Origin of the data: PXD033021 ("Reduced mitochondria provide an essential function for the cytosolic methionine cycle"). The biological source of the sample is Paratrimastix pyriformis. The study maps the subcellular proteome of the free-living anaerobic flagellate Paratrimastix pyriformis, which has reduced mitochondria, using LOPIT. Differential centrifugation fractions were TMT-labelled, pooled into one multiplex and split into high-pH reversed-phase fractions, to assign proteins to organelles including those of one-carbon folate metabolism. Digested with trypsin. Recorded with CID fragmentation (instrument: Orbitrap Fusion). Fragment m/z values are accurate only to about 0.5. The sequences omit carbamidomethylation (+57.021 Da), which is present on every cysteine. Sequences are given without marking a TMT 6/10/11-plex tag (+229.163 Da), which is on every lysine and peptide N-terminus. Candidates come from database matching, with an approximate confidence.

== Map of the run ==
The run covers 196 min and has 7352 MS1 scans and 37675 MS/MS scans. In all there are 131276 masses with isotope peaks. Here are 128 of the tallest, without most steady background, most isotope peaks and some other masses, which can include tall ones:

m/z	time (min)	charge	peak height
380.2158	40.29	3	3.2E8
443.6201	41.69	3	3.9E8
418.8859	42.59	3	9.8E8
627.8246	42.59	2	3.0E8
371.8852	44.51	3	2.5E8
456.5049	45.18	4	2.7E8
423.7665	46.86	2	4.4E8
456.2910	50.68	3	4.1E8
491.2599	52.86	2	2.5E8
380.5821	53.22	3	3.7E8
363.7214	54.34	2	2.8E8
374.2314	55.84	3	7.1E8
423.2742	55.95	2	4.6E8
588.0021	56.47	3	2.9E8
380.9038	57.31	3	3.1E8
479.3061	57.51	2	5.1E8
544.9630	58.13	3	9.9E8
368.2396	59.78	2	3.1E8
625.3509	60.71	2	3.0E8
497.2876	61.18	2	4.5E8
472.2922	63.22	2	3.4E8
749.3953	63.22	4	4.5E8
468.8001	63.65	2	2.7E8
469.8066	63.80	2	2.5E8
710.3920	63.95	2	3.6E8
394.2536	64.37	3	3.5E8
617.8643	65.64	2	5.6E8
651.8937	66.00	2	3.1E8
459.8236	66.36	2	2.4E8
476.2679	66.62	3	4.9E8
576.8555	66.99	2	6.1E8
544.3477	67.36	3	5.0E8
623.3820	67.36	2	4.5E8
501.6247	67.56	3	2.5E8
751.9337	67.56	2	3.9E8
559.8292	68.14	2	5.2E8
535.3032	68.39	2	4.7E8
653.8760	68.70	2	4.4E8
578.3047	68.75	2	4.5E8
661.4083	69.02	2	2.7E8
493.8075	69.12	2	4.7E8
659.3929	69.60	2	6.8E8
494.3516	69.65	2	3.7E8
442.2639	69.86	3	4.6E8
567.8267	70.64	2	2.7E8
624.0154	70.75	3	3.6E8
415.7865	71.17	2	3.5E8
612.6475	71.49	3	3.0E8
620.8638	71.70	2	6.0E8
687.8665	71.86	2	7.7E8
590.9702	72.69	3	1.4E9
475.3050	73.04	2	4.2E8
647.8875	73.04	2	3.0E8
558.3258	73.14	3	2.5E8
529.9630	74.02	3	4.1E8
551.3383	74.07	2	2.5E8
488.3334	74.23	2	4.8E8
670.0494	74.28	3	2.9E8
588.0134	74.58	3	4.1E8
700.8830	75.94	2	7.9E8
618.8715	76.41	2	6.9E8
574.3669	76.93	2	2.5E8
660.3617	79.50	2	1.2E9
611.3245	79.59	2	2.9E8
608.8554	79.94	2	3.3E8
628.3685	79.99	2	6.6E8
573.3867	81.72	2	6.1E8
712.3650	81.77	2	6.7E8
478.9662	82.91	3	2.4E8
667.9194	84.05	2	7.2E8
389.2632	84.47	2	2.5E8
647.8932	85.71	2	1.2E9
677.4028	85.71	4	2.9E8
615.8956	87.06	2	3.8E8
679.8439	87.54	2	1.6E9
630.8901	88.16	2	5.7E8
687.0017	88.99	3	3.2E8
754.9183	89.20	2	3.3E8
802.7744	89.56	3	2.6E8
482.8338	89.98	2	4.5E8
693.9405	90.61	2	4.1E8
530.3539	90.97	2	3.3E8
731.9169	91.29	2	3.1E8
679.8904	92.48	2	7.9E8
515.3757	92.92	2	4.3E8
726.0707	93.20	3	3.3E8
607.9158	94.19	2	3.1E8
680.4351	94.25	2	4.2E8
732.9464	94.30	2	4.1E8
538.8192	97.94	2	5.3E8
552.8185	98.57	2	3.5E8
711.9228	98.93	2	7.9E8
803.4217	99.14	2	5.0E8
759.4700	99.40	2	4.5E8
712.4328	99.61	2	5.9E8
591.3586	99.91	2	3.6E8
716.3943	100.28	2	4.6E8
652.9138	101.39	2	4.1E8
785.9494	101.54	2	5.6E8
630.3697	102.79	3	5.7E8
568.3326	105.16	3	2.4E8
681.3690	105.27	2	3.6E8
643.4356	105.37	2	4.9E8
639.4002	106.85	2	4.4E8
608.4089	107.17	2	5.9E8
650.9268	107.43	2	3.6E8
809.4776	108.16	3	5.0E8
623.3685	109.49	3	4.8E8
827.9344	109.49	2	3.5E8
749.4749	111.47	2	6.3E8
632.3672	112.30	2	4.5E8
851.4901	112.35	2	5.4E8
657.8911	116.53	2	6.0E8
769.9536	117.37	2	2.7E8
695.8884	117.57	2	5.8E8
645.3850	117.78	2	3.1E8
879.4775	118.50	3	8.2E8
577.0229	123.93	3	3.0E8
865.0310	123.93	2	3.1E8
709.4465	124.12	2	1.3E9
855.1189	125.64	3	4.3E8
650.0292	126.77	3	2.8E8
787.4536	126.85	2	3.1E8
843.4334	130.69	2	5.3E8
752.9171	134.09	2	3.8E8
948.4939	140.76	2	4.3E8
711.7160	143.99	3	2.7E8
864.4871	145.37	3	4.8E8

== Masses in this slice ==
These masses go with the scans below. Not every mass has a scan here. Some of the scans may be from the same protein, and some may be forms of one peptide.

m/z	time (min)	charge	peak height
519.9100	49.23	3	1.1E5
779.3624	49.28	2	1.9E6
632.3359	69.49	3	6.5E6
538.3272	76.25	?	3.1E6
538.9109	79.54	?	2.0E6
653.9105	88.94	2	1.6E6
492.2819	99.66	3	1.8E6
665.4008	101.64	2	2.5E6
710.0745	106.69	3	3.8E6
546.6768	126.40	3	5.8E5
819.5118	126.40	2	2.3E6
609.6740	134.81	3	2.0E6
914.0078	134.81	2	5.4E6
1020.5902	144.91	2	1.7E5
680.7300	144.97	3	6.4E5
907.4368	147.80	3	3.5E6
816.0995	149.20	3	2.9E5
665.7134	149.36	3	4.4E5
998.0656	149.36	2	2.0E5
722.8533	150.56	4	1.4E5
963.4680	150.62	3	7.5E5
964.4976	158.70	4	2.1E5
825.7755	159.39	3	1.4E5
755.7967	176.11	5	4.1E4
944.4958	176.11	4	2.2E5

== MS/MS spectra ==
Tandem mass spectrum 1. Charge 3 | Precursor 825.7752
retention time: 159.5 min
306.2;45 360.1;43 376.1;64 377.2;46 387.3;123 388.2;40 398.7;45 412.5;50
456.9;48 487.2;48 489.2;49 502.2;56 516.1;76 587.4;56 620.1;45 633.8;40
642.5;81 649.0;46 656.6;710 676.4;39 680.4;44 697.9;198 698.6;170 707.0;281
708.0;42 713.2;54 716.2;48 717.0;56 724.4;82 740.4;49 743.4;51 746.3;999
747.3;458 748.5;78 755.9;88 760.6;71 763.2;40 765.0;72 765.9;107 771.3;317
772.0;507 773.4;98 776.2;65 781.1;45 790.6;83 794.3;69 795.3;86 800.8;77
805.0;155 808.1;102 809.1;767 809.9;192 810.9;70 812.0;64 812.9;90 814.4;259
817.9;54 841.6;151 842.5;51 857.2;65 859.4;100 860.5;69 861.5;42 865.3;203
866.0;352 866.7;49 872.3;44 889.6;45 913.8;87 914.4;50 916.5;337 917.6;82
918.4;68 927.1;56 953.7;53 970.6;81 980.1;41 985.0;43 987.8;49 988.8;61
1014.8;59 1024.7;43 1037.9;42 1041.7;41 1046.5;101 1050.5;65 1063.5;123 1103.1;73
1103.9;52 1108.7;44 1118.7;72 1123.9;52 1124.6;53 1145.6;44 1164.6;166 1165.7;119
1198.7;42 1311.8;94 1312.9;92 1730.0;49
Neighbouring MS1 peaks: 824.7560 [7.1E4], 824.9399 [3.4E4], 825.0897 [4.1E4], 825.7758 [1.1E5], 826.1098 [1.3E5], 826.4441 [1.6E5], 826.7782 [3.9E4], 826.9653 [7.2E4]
Marked peaks: 387.3 y3 | 502.2 y4 | 746.3 y6 | 859.4 y7 | 916.5 y8 | 1063.5 y9 | 1164.6 y10 | 817.9 y14²⁺ | 953.7 y17²⁺ | 841.6 b6 | 1198.7 b9 | 1311.8 b10 | 656.6 b10²⁺ | 707.0 b11²⁺ | 809.1 b13²⁺ | 1730.0 b14 | 866.0 b14²⁺ | 987.8 b16²⁺ | 1046.5 y9-NH3 | 724.4 b5-H2O | 697.9 b11-H2O²⁺ | 771.3 b12-H2O²⁺ | 388.2 y3 M+1 | 747.3 y6 M+1 | 860.5 y7 M+1 | 917.6 y8 M+1 | 1165.7 y10 M+1 | 1312.9 b10 M+1
Proposed sequence: ILNATVQDNITFGLPFDPDR
P(correct): 0.99

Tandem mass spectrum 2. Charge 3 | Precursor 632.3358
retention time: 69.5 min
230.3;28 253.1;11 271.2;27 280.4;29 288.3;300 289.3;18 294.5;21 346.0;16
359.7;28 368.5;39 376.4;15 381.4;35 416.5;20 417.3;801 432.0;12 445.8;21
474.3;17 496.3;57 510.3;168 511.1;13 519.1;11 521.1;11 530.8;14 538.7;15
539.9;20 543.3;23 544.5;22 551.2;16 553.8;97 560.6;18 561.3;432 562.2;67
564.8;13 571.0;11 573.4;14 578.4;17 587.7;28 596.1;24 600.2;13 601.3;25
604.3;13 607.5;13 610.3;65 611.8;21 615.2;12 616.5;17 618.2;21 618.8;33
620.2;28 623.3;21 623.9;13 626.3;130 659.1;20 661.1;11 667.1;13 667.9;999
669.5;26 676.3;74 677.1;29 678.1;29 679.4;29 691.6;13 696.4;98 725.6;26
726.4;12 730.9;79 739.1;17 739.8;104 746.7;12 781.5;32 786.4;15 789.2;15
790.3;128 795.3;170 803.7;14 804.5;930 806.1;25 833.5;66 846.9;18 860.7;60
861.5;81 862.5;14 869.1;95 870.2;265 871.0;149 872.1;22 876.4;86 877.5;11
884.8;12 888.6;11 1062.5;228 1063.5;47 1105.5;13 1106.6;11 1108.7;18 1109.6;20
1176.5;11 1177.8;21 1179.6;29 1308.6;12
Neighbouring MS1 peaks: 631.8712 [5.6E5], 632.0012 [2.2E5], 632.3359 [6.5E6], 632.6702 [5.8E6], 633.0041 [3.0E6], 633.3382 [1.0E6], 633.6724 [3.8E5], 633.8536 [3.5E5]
Marked peaks: 288.3 y2 | 417.3 y3 | 561.3 y5 | 676.3 y6 | 876.4 y8 | 1062.5 y10 | 833.5 b3 | 445.8 b4²⁺ | 510.3 b5²⁺ | 553.8 b6²⁺ | 610.3 b7²⁺ | 667.9 b8²⁺ | 696.4 b9²⁺ | 739.8 b10²⁺ | 804.5 b11²⁺ | 271.2 y2-NH3 | 543.3 y5-H2O | 730.9 b10-H2O²⁺ | 795.3 b11-H2O²⁺ | 626.3 p-H2O³⁺ | 562.2 y5 M+1 | 677.1 y6 M+1 | 877.5 y8 M+1 | 1063.5 y10 M+1
Proposed sequence: KMDGESLDGSEIR
P(correct): 0.99

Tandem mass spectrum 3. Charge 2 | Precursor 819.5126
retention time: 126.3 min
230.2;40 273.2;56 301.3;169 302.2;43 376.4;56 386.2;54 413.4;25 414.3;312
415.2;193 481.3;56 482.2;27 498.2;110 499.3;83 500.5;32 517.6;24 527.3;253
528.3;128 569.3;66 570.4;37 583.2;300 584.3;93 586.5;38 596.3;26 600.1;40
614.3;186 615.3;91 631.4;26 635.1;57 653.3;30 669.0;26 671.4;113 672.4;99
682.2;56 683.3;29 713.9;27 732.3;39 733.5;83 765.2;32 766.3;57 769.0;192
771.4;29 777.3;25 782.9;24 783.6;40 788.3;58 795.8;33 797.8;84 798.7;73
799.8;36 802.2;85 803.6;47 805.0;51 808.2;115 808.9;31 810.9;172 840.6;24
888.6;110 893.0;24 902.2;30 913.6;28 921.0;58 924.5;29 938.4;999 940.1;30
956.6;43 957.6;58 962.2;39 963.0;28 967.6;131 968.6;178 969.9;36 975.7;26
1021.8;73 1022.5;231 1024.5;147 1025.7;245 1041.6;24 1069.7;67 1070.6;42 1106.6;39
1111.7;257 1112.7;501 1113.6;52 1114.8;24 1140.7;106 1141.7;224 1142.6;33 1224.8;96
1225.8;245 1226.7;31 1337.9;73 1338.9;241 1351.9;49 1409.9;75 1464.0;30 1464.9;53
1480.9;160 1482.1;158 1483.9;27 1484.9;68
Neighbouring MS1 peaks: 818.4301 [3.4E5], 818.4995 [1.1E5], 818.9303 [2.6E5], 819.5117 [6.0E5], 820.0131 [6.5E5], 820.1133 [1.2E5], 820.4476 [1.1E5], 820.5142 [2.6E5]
Marked peaks: 498.2 y4 | 569.3 y5 | 783.6 y7 | 967.6 y9 | 1024.5 y10 | 1111.7 y11 | 1224.8 y12 | 1337.9 y13 | 301.3 b1 | 414.3 b2 | 527.3 b3 | 614.3 b4 | 671.4 b5 | 956.6 b8 | 1069.7 b9 | 1140.7 b10 | 1464.0 b13 | 481.3 y4-NH3 | 938.4 b8-H2O | 273.2 a1 | 386.2 a2 | 586.5 a4 | 1041.6 a9 | 1112.7 a10 | 615.3 b4 M+1 | 1070.6 b9 M+1
Proposed sequence: ALLSGPSTLAPIIR
P(correct): 0.99

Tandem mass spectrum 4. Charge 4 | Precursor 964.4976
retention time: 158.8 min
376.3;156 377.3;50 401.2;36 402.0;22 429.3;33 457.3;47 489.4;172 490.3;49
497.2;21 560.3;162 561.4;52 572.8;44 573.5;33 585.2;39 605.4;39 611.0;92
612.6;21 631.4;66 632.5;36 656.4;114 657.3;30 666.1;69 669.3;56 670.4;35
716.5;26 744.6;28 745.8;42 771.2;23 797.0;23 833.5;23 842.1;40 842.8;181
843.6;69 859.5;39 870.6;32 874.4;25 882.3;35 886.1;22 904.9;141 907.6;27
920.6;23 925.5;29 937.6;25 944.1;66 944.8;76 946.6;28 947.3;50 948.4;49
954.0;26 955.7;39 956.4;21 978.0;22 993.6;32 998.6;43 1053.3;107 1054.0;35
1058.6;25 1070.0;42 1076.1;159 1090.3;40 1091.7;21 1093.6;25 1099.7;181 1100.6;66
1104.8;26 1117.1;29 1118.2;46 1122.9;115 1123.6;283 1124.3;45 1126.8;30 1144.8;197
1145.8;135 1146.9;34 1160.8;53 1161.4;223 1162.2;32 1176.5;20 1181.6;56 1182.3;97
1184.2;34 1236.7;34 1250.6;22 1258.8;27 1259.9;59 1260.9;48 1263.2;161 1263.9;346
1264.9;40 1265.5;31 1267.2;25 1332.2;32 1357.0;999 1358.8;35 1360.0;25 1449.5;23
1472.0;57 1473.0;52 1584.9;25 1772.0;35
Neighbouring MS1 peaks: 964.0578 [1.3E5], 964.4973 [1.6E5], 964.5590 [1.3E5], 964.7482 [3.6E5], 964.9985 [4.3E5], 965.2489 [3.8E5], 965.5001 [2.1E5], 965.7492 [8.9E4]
Marked peaks: 376.3 y1 | 489.4 y2 | 560.3 y3 | 631.4 y4 | 744.6 y5 | 859.5 y6 | 1144.8 y9 | 1058.6 y16²⁺ | 605.4 b3 | 611.0 b6²⁺ | 1053.3 b13²⁺ | 1181.6 b15²⁺ | 1263.2 b16²⁺ | 377.3 y1 M+1 | 490.3 y2 M+1 | 561.4 y3 M+1 | 632.5 y4 M+1 | 1145.8 y9 M+1
Proposed sequence: VYLEEKPDCFFSMEQYWPSTDLAAIK
P(correct): 0.99

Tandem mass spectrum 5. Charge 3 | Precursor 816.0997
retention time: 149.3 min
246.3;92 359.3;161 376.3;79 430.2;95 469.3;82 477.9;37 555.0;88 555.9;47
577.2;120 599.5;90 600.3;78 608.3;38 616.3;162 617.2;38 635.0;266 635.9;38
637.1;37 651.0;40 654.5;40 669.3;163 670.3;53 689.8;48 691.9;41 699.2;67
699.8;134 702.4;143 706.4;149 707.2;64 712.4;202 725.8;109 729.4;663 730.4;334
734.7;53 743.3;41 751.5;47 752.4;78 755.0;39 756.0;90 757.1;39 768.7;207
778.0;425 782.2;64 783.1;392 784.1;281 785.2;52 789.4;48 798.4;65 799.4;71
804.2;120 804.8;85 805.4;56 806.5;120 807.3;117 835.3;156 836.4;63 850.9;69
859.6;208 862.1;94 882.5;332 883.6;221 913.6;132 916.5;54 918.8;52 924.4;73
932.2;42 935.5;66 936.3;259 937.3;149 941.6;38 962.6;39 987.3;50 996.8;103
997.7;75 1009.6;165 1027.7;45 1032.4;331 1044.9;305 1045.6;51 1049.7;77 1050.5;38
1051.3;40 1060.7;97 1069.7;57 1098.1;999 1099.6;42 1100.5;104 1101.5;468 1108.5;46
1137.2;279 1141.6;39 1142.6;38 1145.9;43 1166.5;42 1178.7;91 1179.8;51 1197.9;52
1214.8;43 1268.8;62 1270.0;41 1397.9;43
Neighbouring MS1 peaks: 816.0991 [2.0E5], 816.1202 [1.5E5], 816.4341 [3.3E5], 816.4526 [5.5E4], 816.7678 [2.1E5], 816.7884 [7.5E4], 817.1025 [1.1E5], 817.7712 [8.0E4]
Marked peaks: 359.3 y3 | 430.2 y4 | 577.2 y5 | 706.4 y6 | 835.3 y7 | 936.3 y8 | 1178.7 y10 | 859.6 y15²⁺ | 616.3 b3 | 729.4 b4 | 599.5 b8²⁺ | 635.0 b9²⁺ | 699.8 b10²⁺ | 756.0 b11²⁺ | 806.5 b12²⁺ | 935.5 b14²⁺ | 1044.9 b16²⁺ | 1101.5 b17²⁺ | 862.1 b13-H2O²⁺ | 617.2 b3 M+1 | 707.2 y6 M+1 | 730.4 b4 M+1 | 836.4 y7 M+1 | 937.3 y8 M+1 | 1179.8 y10 M+1
Proposed sequence: TWVLPQDQAELTEEFALAR
P(correct): 0.99

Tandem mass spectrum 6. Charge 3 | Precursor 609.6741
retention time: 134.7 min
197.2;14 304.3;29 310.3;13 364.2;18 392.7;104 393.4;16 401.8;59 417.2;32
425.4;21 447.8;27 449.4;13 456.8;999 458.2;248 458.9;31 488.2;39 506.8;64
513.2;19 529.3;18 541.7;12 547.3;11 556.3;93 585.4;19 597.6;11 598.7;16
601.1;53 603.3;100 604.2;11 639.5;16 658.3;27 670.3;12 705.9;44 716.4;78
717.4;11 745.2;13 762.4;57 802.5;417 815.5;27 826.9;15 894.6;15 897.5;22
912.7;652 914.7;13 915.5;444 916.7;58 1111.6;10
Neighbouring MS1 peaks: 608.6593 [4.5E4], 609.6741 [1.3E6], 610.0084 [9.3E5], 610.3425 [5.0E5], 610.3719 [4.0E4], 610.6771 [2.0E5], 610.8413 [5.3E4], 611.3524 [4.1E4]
Marked peaks: 304.3 y2 | 417.2 y3 | 488.2 y4 | 603.3 y5 | 716.4 y6 | 815.5 y7 | 456.8 y8²⁺ | 529.3 b3 | 658.3 b4 | 802.5 b6 | 401.8 b6²⁺ | 915.5 b7 | 458.2 b7²⁺ | 506.8 b8²⁺ | 1111.6 b9 | 556.3 b9²⁺ | 705.9 b12²⁺ | 447.8 y8-H2O²⁺ | 392.7 b6-H2O²⁺ | 897.5 b7-H2O | 604.2 y5 M+1 | 717.4 y6 M+1 | 916.7 b7 M+1
Proposed sequence: GELESGLPVLDAIER
P(correct): 0.99

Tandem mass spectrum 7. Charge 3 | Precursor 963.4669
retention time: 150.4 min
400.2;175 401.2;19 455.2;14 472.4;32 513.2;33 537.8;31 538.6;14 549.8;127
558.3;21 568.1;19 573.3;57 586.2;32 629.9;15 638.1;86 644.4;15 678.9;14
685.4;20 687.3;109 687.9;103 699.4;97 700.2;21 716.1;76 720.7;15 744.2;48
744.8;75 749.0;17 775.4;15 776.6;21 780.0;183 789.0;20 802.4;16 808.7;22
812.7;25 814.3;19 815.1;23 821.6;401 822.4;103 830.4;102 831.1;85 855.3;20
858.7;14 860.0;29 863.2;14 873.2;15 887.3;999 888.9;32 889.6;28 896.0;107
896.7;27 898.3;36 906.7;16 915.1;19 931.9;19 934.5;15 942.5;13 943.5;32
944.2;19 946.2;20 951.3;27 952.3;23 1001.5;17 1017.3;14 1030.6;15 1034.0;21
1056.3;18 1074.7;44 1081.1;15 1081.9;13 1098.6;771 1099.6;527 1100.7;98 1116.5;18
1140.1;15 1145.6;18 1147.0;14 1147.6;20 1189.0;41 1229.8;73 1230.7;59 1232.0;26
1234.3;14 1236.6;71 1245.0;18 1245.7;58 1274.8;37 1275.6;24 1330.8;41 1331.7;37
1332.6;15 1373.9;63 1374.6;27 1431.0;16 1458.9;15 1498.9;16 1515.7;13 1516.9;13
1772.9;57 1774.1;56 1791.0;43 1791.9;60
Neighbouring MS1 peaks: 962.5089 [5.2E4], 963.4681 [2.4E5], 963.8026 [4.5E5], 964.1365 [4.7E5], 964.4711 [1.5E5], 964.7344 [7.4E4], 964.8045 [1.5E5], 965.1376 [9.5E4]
Marked peaks: 400.2 y3 | 513.2 y4 | 1098.6 y9 | 549.8 y9²⁺ | 1229.8 y10 | 1330.8 y11 | 685.4 b5 | 943.5 b7 | 1074.7 b8 | 1274.8 b10 | 638.1 b10²⁺ | 1373.9 b11 | 716.1 b12²⁺ | 780.0 b14²⁺ | 830.4 b15²⁺ | 1791.0 b16 | 896.0 b16²⁺ | 821.6 b15-H2O²⁺ | 1772.9 b16-H2O | 887.3 b16-H2O²⁺ | 401.2 y3 M+1 | 1099.6 y9 M+1 | 1230.7 y10 M+1 | 1275.6 b10 M+1 | 1331.7 y11 M+1 | 1774.1 b16-H2O M+1
Proposed sequence: LAAEAEEMAEVGGATMPPEMMLPQR
P(correct): 0.99

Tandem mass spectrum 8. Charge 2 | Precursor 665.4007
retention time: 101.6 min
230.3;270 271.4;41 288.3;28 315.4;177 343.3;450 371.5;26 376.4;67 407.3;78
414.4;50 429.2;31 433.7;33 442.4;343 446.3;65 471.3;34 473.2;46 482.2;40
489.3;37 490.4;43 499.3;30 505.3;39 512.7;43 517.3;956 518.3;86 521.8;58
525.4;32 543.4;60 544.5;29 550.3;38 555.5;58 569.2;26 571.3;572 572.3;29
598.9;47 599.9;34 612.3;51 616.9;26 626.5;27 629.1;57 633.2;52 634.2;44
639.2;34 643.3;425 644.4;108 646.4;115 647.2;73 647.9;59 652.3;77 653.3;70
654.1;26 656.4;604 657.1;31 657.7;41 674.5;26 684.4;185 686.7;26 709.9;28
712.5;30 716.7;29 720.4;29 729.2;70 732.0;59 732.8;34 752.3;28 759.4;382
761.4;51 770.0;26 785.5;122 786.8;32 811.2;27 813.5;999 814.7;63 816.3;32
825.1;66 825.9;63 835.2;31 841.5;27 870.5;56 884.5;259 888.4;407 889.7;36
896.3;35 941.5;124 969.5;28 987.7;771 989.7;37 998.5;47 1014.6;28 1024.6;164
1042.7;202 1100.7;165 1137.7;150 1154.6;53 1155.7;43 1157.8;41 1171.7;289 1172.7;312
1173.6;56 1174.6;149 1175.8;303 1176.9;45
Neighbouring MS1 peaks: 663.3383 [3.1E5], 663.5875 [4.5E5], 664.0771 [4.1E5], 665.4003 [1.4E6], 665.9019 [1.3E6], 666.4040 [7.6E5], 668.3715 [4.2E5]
Marked peaks: 288.3 y2 | 446.3 y4 | 517.3 y5 | 646.4 y6 | 759.4 y7 | 888.4 y8 | 987.7 y9 | 343.3 b1 | 442.4 b2 | 571.3 b3 | 684.4 b4 | 813.5 b5 | 884.5 b6 | 941.5 b7 | 1042.7 b8 | 1155.7 b9 | 499.3 y5-H2O | 870.5 y8-H2O | 969.5 y9-H2O | 1024.6 b8-H2O | 1137.7 b9-H2O | 414.4 a2 | 543.4 a3 | 785.5 a5 | 1014.6 a8 | 656.4 p-H2O²⁺ | 518.3 y5 M+1 | 572.3 b3 M+1 | 814.7 b5 M+1
Proposed sequence: LVELEAGTIR
P(correct): 0.99

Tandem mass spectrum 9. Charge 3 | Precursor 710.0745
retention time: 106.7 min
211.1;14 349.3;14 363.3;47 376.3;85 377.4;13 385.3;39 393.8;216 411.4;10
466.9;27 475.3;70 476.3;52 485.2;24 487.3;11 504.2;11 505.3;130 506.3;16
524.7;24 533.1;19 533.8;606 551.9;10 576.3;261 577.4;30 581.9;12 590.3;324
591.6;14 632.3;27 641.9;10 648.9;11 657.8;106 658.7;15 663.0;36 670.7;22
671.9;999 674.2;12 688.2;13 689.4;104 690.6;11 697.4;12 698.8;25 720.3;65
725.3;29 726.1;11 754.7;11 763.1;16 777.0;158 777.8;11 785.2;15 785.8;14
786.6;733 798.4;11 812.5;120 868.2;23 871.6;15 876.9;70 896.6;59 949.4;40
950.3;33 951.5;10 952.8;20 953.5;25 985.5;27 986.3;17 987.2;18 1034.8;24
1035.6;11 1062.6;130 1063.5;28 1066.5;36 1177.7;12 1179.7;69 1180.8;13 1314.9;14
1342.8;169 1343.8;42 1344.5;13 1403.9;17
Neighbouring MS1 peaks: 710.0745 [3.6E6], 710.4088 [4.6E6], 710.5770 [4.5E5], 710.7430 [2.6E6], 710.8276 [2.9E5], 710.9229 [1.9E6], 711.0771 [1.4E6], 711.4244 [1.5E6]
Marked peaks: 376.3 y1 | 505.3 y2 | 576.3 y3 | 689.4 y4 | 786.6 y5 | 393.8 y5²⁺ | 949.4 y6 | 475.3 y6²⁺ | 1062.6 y7 | 725.3 b4 | 363.3 b4²⁺ | 1066.5 b7 | 533.8 b7²⁺ | 1179.7 b8 | 590.3 b8²⁺ | 1342.8 b9 | 671.9 b9²⁺ | 720.3 b10²⁺ | 777.0 b11²⁺ | 812.5 b12²⁺ | 876.9 b13²⁺ | 524.7 b7-H2O²⁺ | 663.0 b9-H2O²⁺ | 868.2 b13-H2O²⁺ | 377.4 y1 M+1 | 506.3 y2 M+1 | 577.4 y3 M+1 | 690.6 y4 M+1 | 1063.5 y7 M+1 | 1180.8 b8 M+1 | 1343.8 b9 M+1
Proposed sequence: RPLEPEDLYPLAEK
P(correct): 0.99

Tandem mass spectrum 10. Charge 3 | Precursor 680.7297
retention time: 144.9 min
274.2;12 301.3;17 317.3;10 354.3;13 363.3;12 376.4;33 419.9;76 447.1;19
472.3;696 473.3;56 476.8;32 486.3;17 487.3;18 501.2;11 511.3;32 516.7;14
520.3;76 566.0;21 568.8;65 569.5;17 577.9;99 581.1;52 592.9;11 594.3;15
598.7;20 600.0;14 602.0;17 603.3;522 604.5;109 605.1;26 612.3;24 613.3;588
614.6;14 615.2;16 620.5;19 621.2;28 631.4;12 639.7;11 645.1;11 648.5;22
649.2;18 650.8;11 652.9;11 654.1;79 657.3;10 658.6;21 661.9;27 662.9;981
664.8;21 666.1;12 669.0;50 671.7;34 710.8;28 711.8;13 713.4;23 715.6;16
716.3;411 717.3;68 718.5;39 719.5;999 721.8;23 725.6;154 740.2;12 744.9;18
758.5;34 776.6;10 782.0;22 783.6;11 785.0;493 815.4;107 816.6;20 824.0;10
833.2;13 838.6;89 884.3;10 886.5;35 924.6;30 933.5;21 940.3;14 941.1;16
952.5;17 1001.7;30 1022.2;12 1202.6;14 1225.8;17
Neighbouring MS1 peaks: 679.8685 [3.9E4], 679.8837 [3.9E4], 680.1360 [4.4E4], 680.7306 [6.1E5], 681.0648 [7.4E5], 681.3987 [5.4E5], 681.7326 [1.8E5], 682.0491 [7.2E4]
Marked peaks: 472.3 y4 | 603.3 y5 | 716.3 y6 | 815.4 y7 | 886.5 y8 | 658.6 y12²⁺ | 511.3 b3 | 612.3 b4 | 725.6 b5 | 838.6 b6 | 520.3 b8²⁺ | 577.9 b9²⁺ | 613.3 b10²⁺ | 662.9 b11²⁺ | 719.5 b12²⁺ | 785.0 b13²⁺ | 933.5 b16²⁺ | 568.8 b9-H2O²⁺ | 473.3 y4 M+1 | 604.5 y5 M+1 | 717.3 y6 M+1 | 816.6 y7 M+1
Proposed sequence: APLTILNSDAVLMPTVR
P(correct): 0.99

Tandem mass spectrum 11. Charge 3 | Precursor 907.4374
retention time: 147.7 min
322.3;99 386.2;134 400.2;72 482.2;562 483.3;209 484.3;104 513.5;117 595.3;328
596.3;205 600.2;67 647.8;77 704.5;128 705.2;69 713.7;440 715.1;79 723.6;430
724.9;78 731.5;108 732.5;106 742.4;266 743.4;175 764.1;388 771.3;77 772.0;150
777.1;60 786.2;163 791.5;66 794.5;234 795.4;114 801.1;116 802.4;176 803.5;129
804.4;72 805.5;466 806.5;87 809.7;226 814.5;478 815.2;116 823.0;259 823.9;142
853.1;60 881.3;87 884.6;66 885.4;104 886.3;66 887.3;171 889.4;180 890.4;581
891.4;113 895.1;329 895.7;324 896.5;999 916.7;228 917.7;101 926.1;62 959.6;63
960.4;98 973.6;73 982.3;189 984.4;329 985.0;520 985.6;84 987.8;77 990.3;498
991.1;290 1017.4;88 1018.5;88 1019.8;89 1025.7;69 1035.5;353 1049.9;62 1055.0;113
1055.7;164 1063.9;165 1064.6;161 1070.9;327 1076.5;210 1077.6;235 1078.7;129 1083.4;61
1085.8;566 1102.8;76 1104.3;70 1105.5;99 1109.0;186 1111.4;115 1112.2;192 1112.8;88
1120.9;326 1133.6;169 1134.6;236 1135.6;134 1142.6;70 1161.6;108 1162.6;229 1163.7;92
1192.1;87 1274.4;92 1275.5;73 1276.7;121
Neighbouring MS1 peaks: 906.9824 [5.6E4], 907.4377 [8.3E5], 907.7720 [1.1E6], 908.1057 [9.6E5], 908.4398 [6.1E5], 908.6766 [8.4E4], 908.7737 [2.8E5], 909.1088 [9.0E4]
Marked peaks: 322.3 y2 | 482.2 y3 | 595.3 y4 | 742.4 y5 | 889.4 y6 | 1017.4 y7 | 1161.6 y9 | 794.5 y13²⁺ | 823.0 y14²⁺ | 400.2 b2 | 513.5 b3 | 731.5 b5 | 802.4 b6 | 1076.5 b8 | 1133.6 b9 | 723.6 b12²⁺ | 990.3 b17²⁺ | 916.7 b16²⁺ or b7 | 483.3 y3 M+1
Proposed sequence: GILSMANCGPNTNGSQFFLCFR
P(correct): 0.99

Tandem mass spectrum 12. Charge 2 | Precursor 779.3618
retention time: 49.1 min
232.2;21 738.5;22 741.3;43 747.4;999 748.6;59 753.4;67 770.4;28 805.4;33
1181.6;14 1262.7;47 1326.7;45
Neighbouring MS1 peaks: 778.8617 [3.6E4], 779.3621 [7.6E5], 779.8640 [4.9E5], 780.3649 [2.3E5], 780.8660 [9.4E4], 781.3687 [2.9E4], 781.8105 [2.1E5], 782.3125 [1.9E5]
Marked peaks: 232.2 y2 | 753.4 y7 | 1181.6 y12 | 805.4 b6 | 1326.7 b11 | 770.4 p-H2O²⁺
Proposed sequence: M(+15.99)AQGGDFTTGDGR
P(correct): 0.90

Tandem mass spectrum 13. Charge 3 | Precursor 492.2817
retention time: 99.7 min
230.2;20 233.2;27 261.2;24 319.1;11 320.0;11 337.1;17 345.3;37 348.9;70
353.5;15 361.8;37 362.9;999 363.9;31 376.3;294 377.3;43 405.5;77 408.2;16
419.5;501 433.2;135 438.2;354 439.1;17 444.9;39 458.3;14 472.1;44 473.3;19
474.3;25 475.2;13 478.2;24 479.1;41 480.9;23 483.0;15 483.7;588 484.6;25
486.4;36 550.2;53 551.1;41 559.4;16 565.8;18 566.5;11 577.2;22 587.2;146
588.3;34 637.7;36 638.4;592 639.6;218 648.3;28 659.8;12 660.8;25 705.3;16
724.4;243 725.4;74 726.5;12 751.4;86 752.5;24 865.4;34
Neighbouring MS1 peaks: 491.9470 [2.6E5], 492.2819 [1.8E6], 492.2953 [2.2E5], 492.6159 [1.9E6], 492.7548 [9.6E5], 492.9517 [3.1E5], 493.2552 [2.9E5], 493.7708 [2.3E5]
Marked peaks: 376.3 y1 | 638.4 y3 | 751.4 y4 | 444.9 y5²⁺ | 345.3 b1 | 587.2 b3 | 724.4 b4 | 362.9 b4²⁺ | 419.5 b5²⁺ | 550.2 b7²⁺ | 474.3 y2-NH3 | 483.7 b6-H2O²⁺ | 377.3 y1 M+1 | 588.3 b3 M+1 | 639.6 y3 M+1 | 725.4 b4 M+1 | 752.5 y4 M+1
Proposed sequence: DIEHIFDK
P(correct): 0.99

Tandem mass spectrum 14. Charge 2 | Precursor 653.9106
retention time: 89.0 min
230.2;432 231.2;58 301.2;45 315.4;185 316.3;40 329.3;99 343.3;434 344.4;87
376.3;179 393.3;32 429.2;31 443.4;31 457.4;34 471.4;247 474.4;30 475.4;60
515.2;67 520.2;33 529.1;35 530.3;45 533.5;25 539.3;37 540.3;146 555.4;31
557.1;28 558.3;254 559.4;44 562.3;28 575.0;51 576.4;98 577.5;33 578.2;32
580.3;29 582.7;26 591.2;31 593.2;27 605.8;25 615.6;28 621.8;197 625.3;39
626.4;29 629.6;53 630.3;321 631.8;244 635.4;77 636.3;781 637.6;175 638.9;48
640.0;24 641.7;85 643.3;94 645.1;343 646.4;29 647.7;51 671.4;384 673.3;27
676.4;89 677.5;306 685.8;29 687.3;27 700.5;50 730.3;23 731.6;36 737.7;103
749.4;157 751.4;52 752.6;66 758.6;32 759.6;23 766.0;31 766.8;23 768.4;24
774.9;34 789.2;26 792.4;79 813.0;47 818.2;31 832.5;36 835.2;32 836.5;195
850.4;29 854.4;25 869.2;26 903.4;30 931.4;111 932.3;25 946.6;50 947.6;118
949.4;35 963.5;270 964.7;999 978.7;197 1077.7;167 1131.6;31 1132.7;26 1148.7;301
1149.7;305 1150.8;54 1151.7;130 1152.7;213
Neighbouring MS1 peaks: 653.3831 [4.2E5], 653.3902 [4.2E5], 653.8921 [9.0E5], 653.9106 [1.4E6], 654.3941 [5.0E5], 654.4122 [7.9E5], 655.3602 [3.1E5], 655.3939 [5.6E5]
Marked peaks: 376.3 y1 | 539.3 y2 | 636.3 y3 | 749.4 y4 | 836.5 y5 | 964.7 y6 | 343.3 b1 | 471.4 b2 | 558.3 b3 | 671.4 b4 | 931.4 b6 | 946.6 y6-H2O | 947.6 y6-NH3 | 540.3 b3-H2O | 751.4 b5-NH3 | 443.4 a2 | 530.3 a3 | 645.1 p-H2O²⁺ | 559.4 b3 M+1 | 932.3 b6 M+1
Proposed sequence: IQSLPYK
P(correct): 0.99

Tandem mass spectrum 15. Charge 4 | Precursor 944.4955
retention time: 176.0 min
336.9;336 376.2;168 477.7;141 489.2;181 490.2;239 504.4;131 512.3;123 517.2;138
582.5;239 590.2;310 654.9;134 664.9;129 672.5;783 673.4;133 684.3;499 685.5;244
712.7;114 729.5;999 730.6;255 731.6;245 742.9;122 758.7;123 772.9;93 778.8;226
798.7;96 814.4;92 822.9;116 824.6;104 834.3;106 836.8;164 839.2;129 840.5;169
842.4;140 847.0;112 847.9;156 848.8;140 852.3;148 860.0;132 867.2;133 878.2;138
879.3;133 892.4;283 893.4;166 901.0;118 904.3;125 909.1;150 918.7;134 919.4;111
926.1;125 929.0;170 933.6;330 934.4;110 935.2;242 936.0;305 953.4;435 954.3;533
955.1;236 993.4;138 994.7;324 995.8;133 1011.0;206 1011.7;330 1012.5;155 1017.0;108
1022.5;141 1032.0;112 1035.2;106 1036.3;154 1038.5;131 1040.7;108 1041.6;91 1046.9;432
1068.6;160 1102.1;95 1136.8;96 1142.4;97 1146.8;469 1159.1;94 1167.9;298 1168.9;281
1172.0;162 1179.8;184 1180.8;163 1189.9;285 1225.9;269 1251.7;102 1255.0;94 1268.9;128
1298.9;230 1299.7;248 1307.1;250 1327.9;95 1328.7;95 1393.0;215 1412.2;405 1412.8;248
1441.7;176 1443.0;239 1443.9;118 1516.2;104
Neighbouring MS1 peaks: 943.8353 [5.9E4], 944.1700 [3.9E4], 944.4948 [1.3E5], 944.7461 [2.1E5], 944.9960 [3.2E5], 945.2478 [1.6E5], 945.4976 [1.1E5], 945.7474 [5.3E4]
Marked peaks: 376.2 y1 | 504.4 y2 | 672.5 y4 | 336.9 y4²⁺ | 729.5 y5 | 892.4 y6 | 993.4 y7 | 1179.8 y8 | 590.2 y8²⁺ | 1167.9 y21²⁺ | 1412.2 y25²⁺ | 512.3 b3 | 684.3 b5 | 852.3 b7 | 953.4 b8 | 1441.7 b12 | 954.3 b18²⁺ | 1011.0 b19²⁺ | 1046.9 b20²⁺ | 1298.9 b25²⁺ | 834.3 b7-H2O | 673.4 y4 M+1 | 730.6 y5 M+1 | 893.4 y6 M+1 | 1180.8 y8 M+1
Proposed sequence: NPAGDPATPLYDPGVAAALAQASFAWTYGPAQK
P(correct): 0.99

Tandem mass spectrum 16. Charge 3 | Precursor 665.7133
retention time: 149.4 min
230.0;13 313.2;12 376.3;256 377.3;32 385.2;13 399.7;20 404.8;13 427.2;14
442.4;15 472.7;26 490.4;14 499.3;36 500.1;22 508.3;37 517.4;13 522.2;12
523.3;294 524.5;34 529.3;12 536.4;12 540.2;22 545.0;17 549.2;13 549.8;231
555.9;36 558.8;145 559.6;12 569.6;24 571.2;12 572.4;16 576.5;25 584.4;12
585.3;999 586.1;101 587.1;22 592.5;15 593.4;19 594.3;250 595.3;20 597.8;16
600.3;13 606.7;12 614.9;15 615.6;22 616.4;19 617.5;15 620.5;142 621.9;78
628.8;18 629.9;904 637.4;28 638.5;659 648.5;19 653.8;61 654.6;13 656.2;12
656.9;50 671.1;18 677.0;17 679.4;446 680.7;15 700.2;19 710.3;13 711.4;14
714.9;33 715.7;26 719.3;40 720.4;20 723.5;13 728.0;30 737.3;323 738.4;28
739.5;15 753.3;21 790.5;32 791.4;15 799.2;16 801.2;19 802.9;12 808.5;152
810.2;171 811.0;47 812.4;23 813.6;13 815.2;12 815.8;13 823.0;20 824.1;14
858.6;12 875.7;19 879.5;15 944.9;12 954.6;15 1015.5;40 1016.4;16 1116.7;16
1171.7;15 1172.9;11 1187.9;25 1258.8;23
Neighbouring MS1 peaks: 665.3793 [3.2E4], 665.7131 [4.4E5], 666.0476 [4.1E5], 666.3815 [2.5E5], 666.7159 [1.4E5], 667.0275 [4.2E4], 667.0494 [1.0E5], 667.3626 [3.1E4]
Marked peaks: 376.3 y1 | 523.3 y2 | 638.5 y3 | 808.5 y5 | 569.6 b3 | 1015.5 b7 | 508.3 b7²⁺ | 558.8 b8²⁺ | 594.3 b9²⁺ | 1258.8 b10 | 629.9 b10²⁺ | 679.4 b11²⁺ | 810.2 b13²⁺ | 719.3 y4-H2O | 790.5 y5-H2O | 499.3 b7-H2O²⁺ | 549.8 b8-H2O²⁺ | 585.3 b9-H2O²⁺ | 728.0 b12-H2O²⁺ | 620.5 y3-H2O or b10-H2O²⁺ | 737.3 y4 or b12²⁺ | 377.3 y1 M+1 | 524.5 y2 M+1 | 791.4 y5-H2O M+1 | 1016.4 b7 M+1
Proposed sequence: ILLMDEATAAVDFK
P(correct): 0.99

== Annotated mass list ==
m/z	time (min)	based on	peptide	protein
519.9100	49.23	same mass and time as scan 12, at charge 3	M(+15.99)AQGGDFTTGDGR	peptidylprolyl isomerase (A0ABQ8UJG5)
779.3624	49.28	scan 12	M(+15.99)AQGGDFTTGDGR	peptidylprolyl isomerase (A0ABQ8UJG5)
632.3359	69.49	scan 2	KMDGESLDGSEIR	Serine/arginine-rich splicing factor 4 (A0ABQ8U5N9)
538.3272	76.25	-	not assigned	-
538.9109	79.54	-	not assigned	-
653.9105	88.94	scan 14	IQSLPYK	Multidrug resistance-associated protein (A0ABQ8UQM7)
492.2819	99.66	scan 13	DIEHIFDK	Serine/arginine-rich splicing factor 4 (A0ABQ8U5N9)
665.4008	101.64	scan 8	LVELEAGTIR	Multidrug resistance-associated protein (A0ABQ8UQM7)
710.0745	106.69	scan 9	RPLEPEDLYPLAEK	Multidrug resistance-associated protein (A0ABQ8UQM7)
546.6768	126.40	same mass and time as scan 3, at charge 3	ALLSGPSTLAPIIR	E3 ubiquitin-protein ligase RGLG3 (A0ABQ8UW09)
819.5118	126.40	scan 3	ALLSGPSTLAPIIR	E3 ubiquitin-protein ligase RGLG3 (A0ABQ8UW09)
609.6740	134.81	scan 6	GELESGLPVLDAIER	peptidylprolyl isomerase (A0ABQ8UJG5)
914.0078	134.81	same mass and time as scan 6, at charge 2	GELESGLPVLDAIER	peptidylprolyl isomerase (A0ABQ8UJG5)
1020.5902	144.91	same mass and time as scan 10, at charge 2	APLTILNSDAVLMPTVR	Uncharacterized protein (A0ABQ8UC45)
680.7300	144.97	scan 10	APLTILNSDAVLMPTVR	Uncharacterized protein (A0ABQ8UC45)
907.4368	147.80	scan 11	GILSMANCGPNTNGSQFFLCFR	peptidylprolyl isomerase (A0ABQ8UJG5)
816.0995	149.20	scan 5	TWVLPQDQAELTEEFALAR	Tubulin polyglutamylase TTLL6 (A0ABQ8UNX8)
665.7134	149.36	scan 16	ILLMDEATAAVDFK	Multidrug resistance-associated protein (A0ABQ8UQM7)
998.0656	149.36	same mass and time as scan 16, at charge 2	ILLMDEATAAVDFK	Multidrug resistance-associated protein (A0ABQ8UQM7)
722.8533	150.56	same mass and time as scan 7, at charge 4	LAAEAEEMAEVGGATMPPEMMLPQR	Uncharacterized protein (A0ABQ8UC45)
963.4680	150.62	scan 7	LAAEAEEMAEVGGATMPPEMMLPQR	Uncharacterized protein (A0ABQ8UC45)
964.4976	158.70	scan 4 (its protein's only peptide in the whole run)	VYLEEKPDCFFSMEQYWPSTDLAAIK	CAMK family protein kinase (A0ABQ8UGN9) (rests on one peptide)
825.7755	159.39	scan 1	ILNATVQDNITFGLPFDPDR	Multidrug resistance-associated protein (A0ABQ8UQM7)
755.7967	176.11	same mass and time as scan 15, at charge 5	NPAGDPATPLYDPGVAAALAQASFAWTYGPAQK	Multidrug resistance-associated protein (A0ABQ8UQM7)
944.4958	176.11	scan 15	NPAGDPATPLYDPGVAAALAQASFAWTYGPAQK	Multidrug resistance-associated protein (A0ABQ8UQM7)

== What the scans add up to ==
- Scans 1, 8, 9, 14, 15 and 16: 6 peptides of Multidrug resistance-associated protein (PAPYR_4396, A0ABQ8UQM7). These scans cover residues 29-42, 408-440, 542-561, 1271-1280, 1340-1346 and 1378-1391 of its 1485 residues.
- Scans 2 and 13: 2 peptides of Serine/arginine-rich splicing factor 4 (PAPYR_10565, A0ABQ8U5N9). These scans cover residues 20-27 and 151-163 of its 347 residues.
- Scans 6, 11 and 12: 3 peptides of peptidylprolyl isomerase (PAPYR_6944, A0ABQ8UJG5). These scans cover residues 68-80, 103-124 and 137-151 of its 489 residues.
- Scans 7 and 10: 2 peptides of Uncharacterized protein (PAPYR_9609, A0ABQ8UC45). These scans cover residues 20-61 of its 305 residues.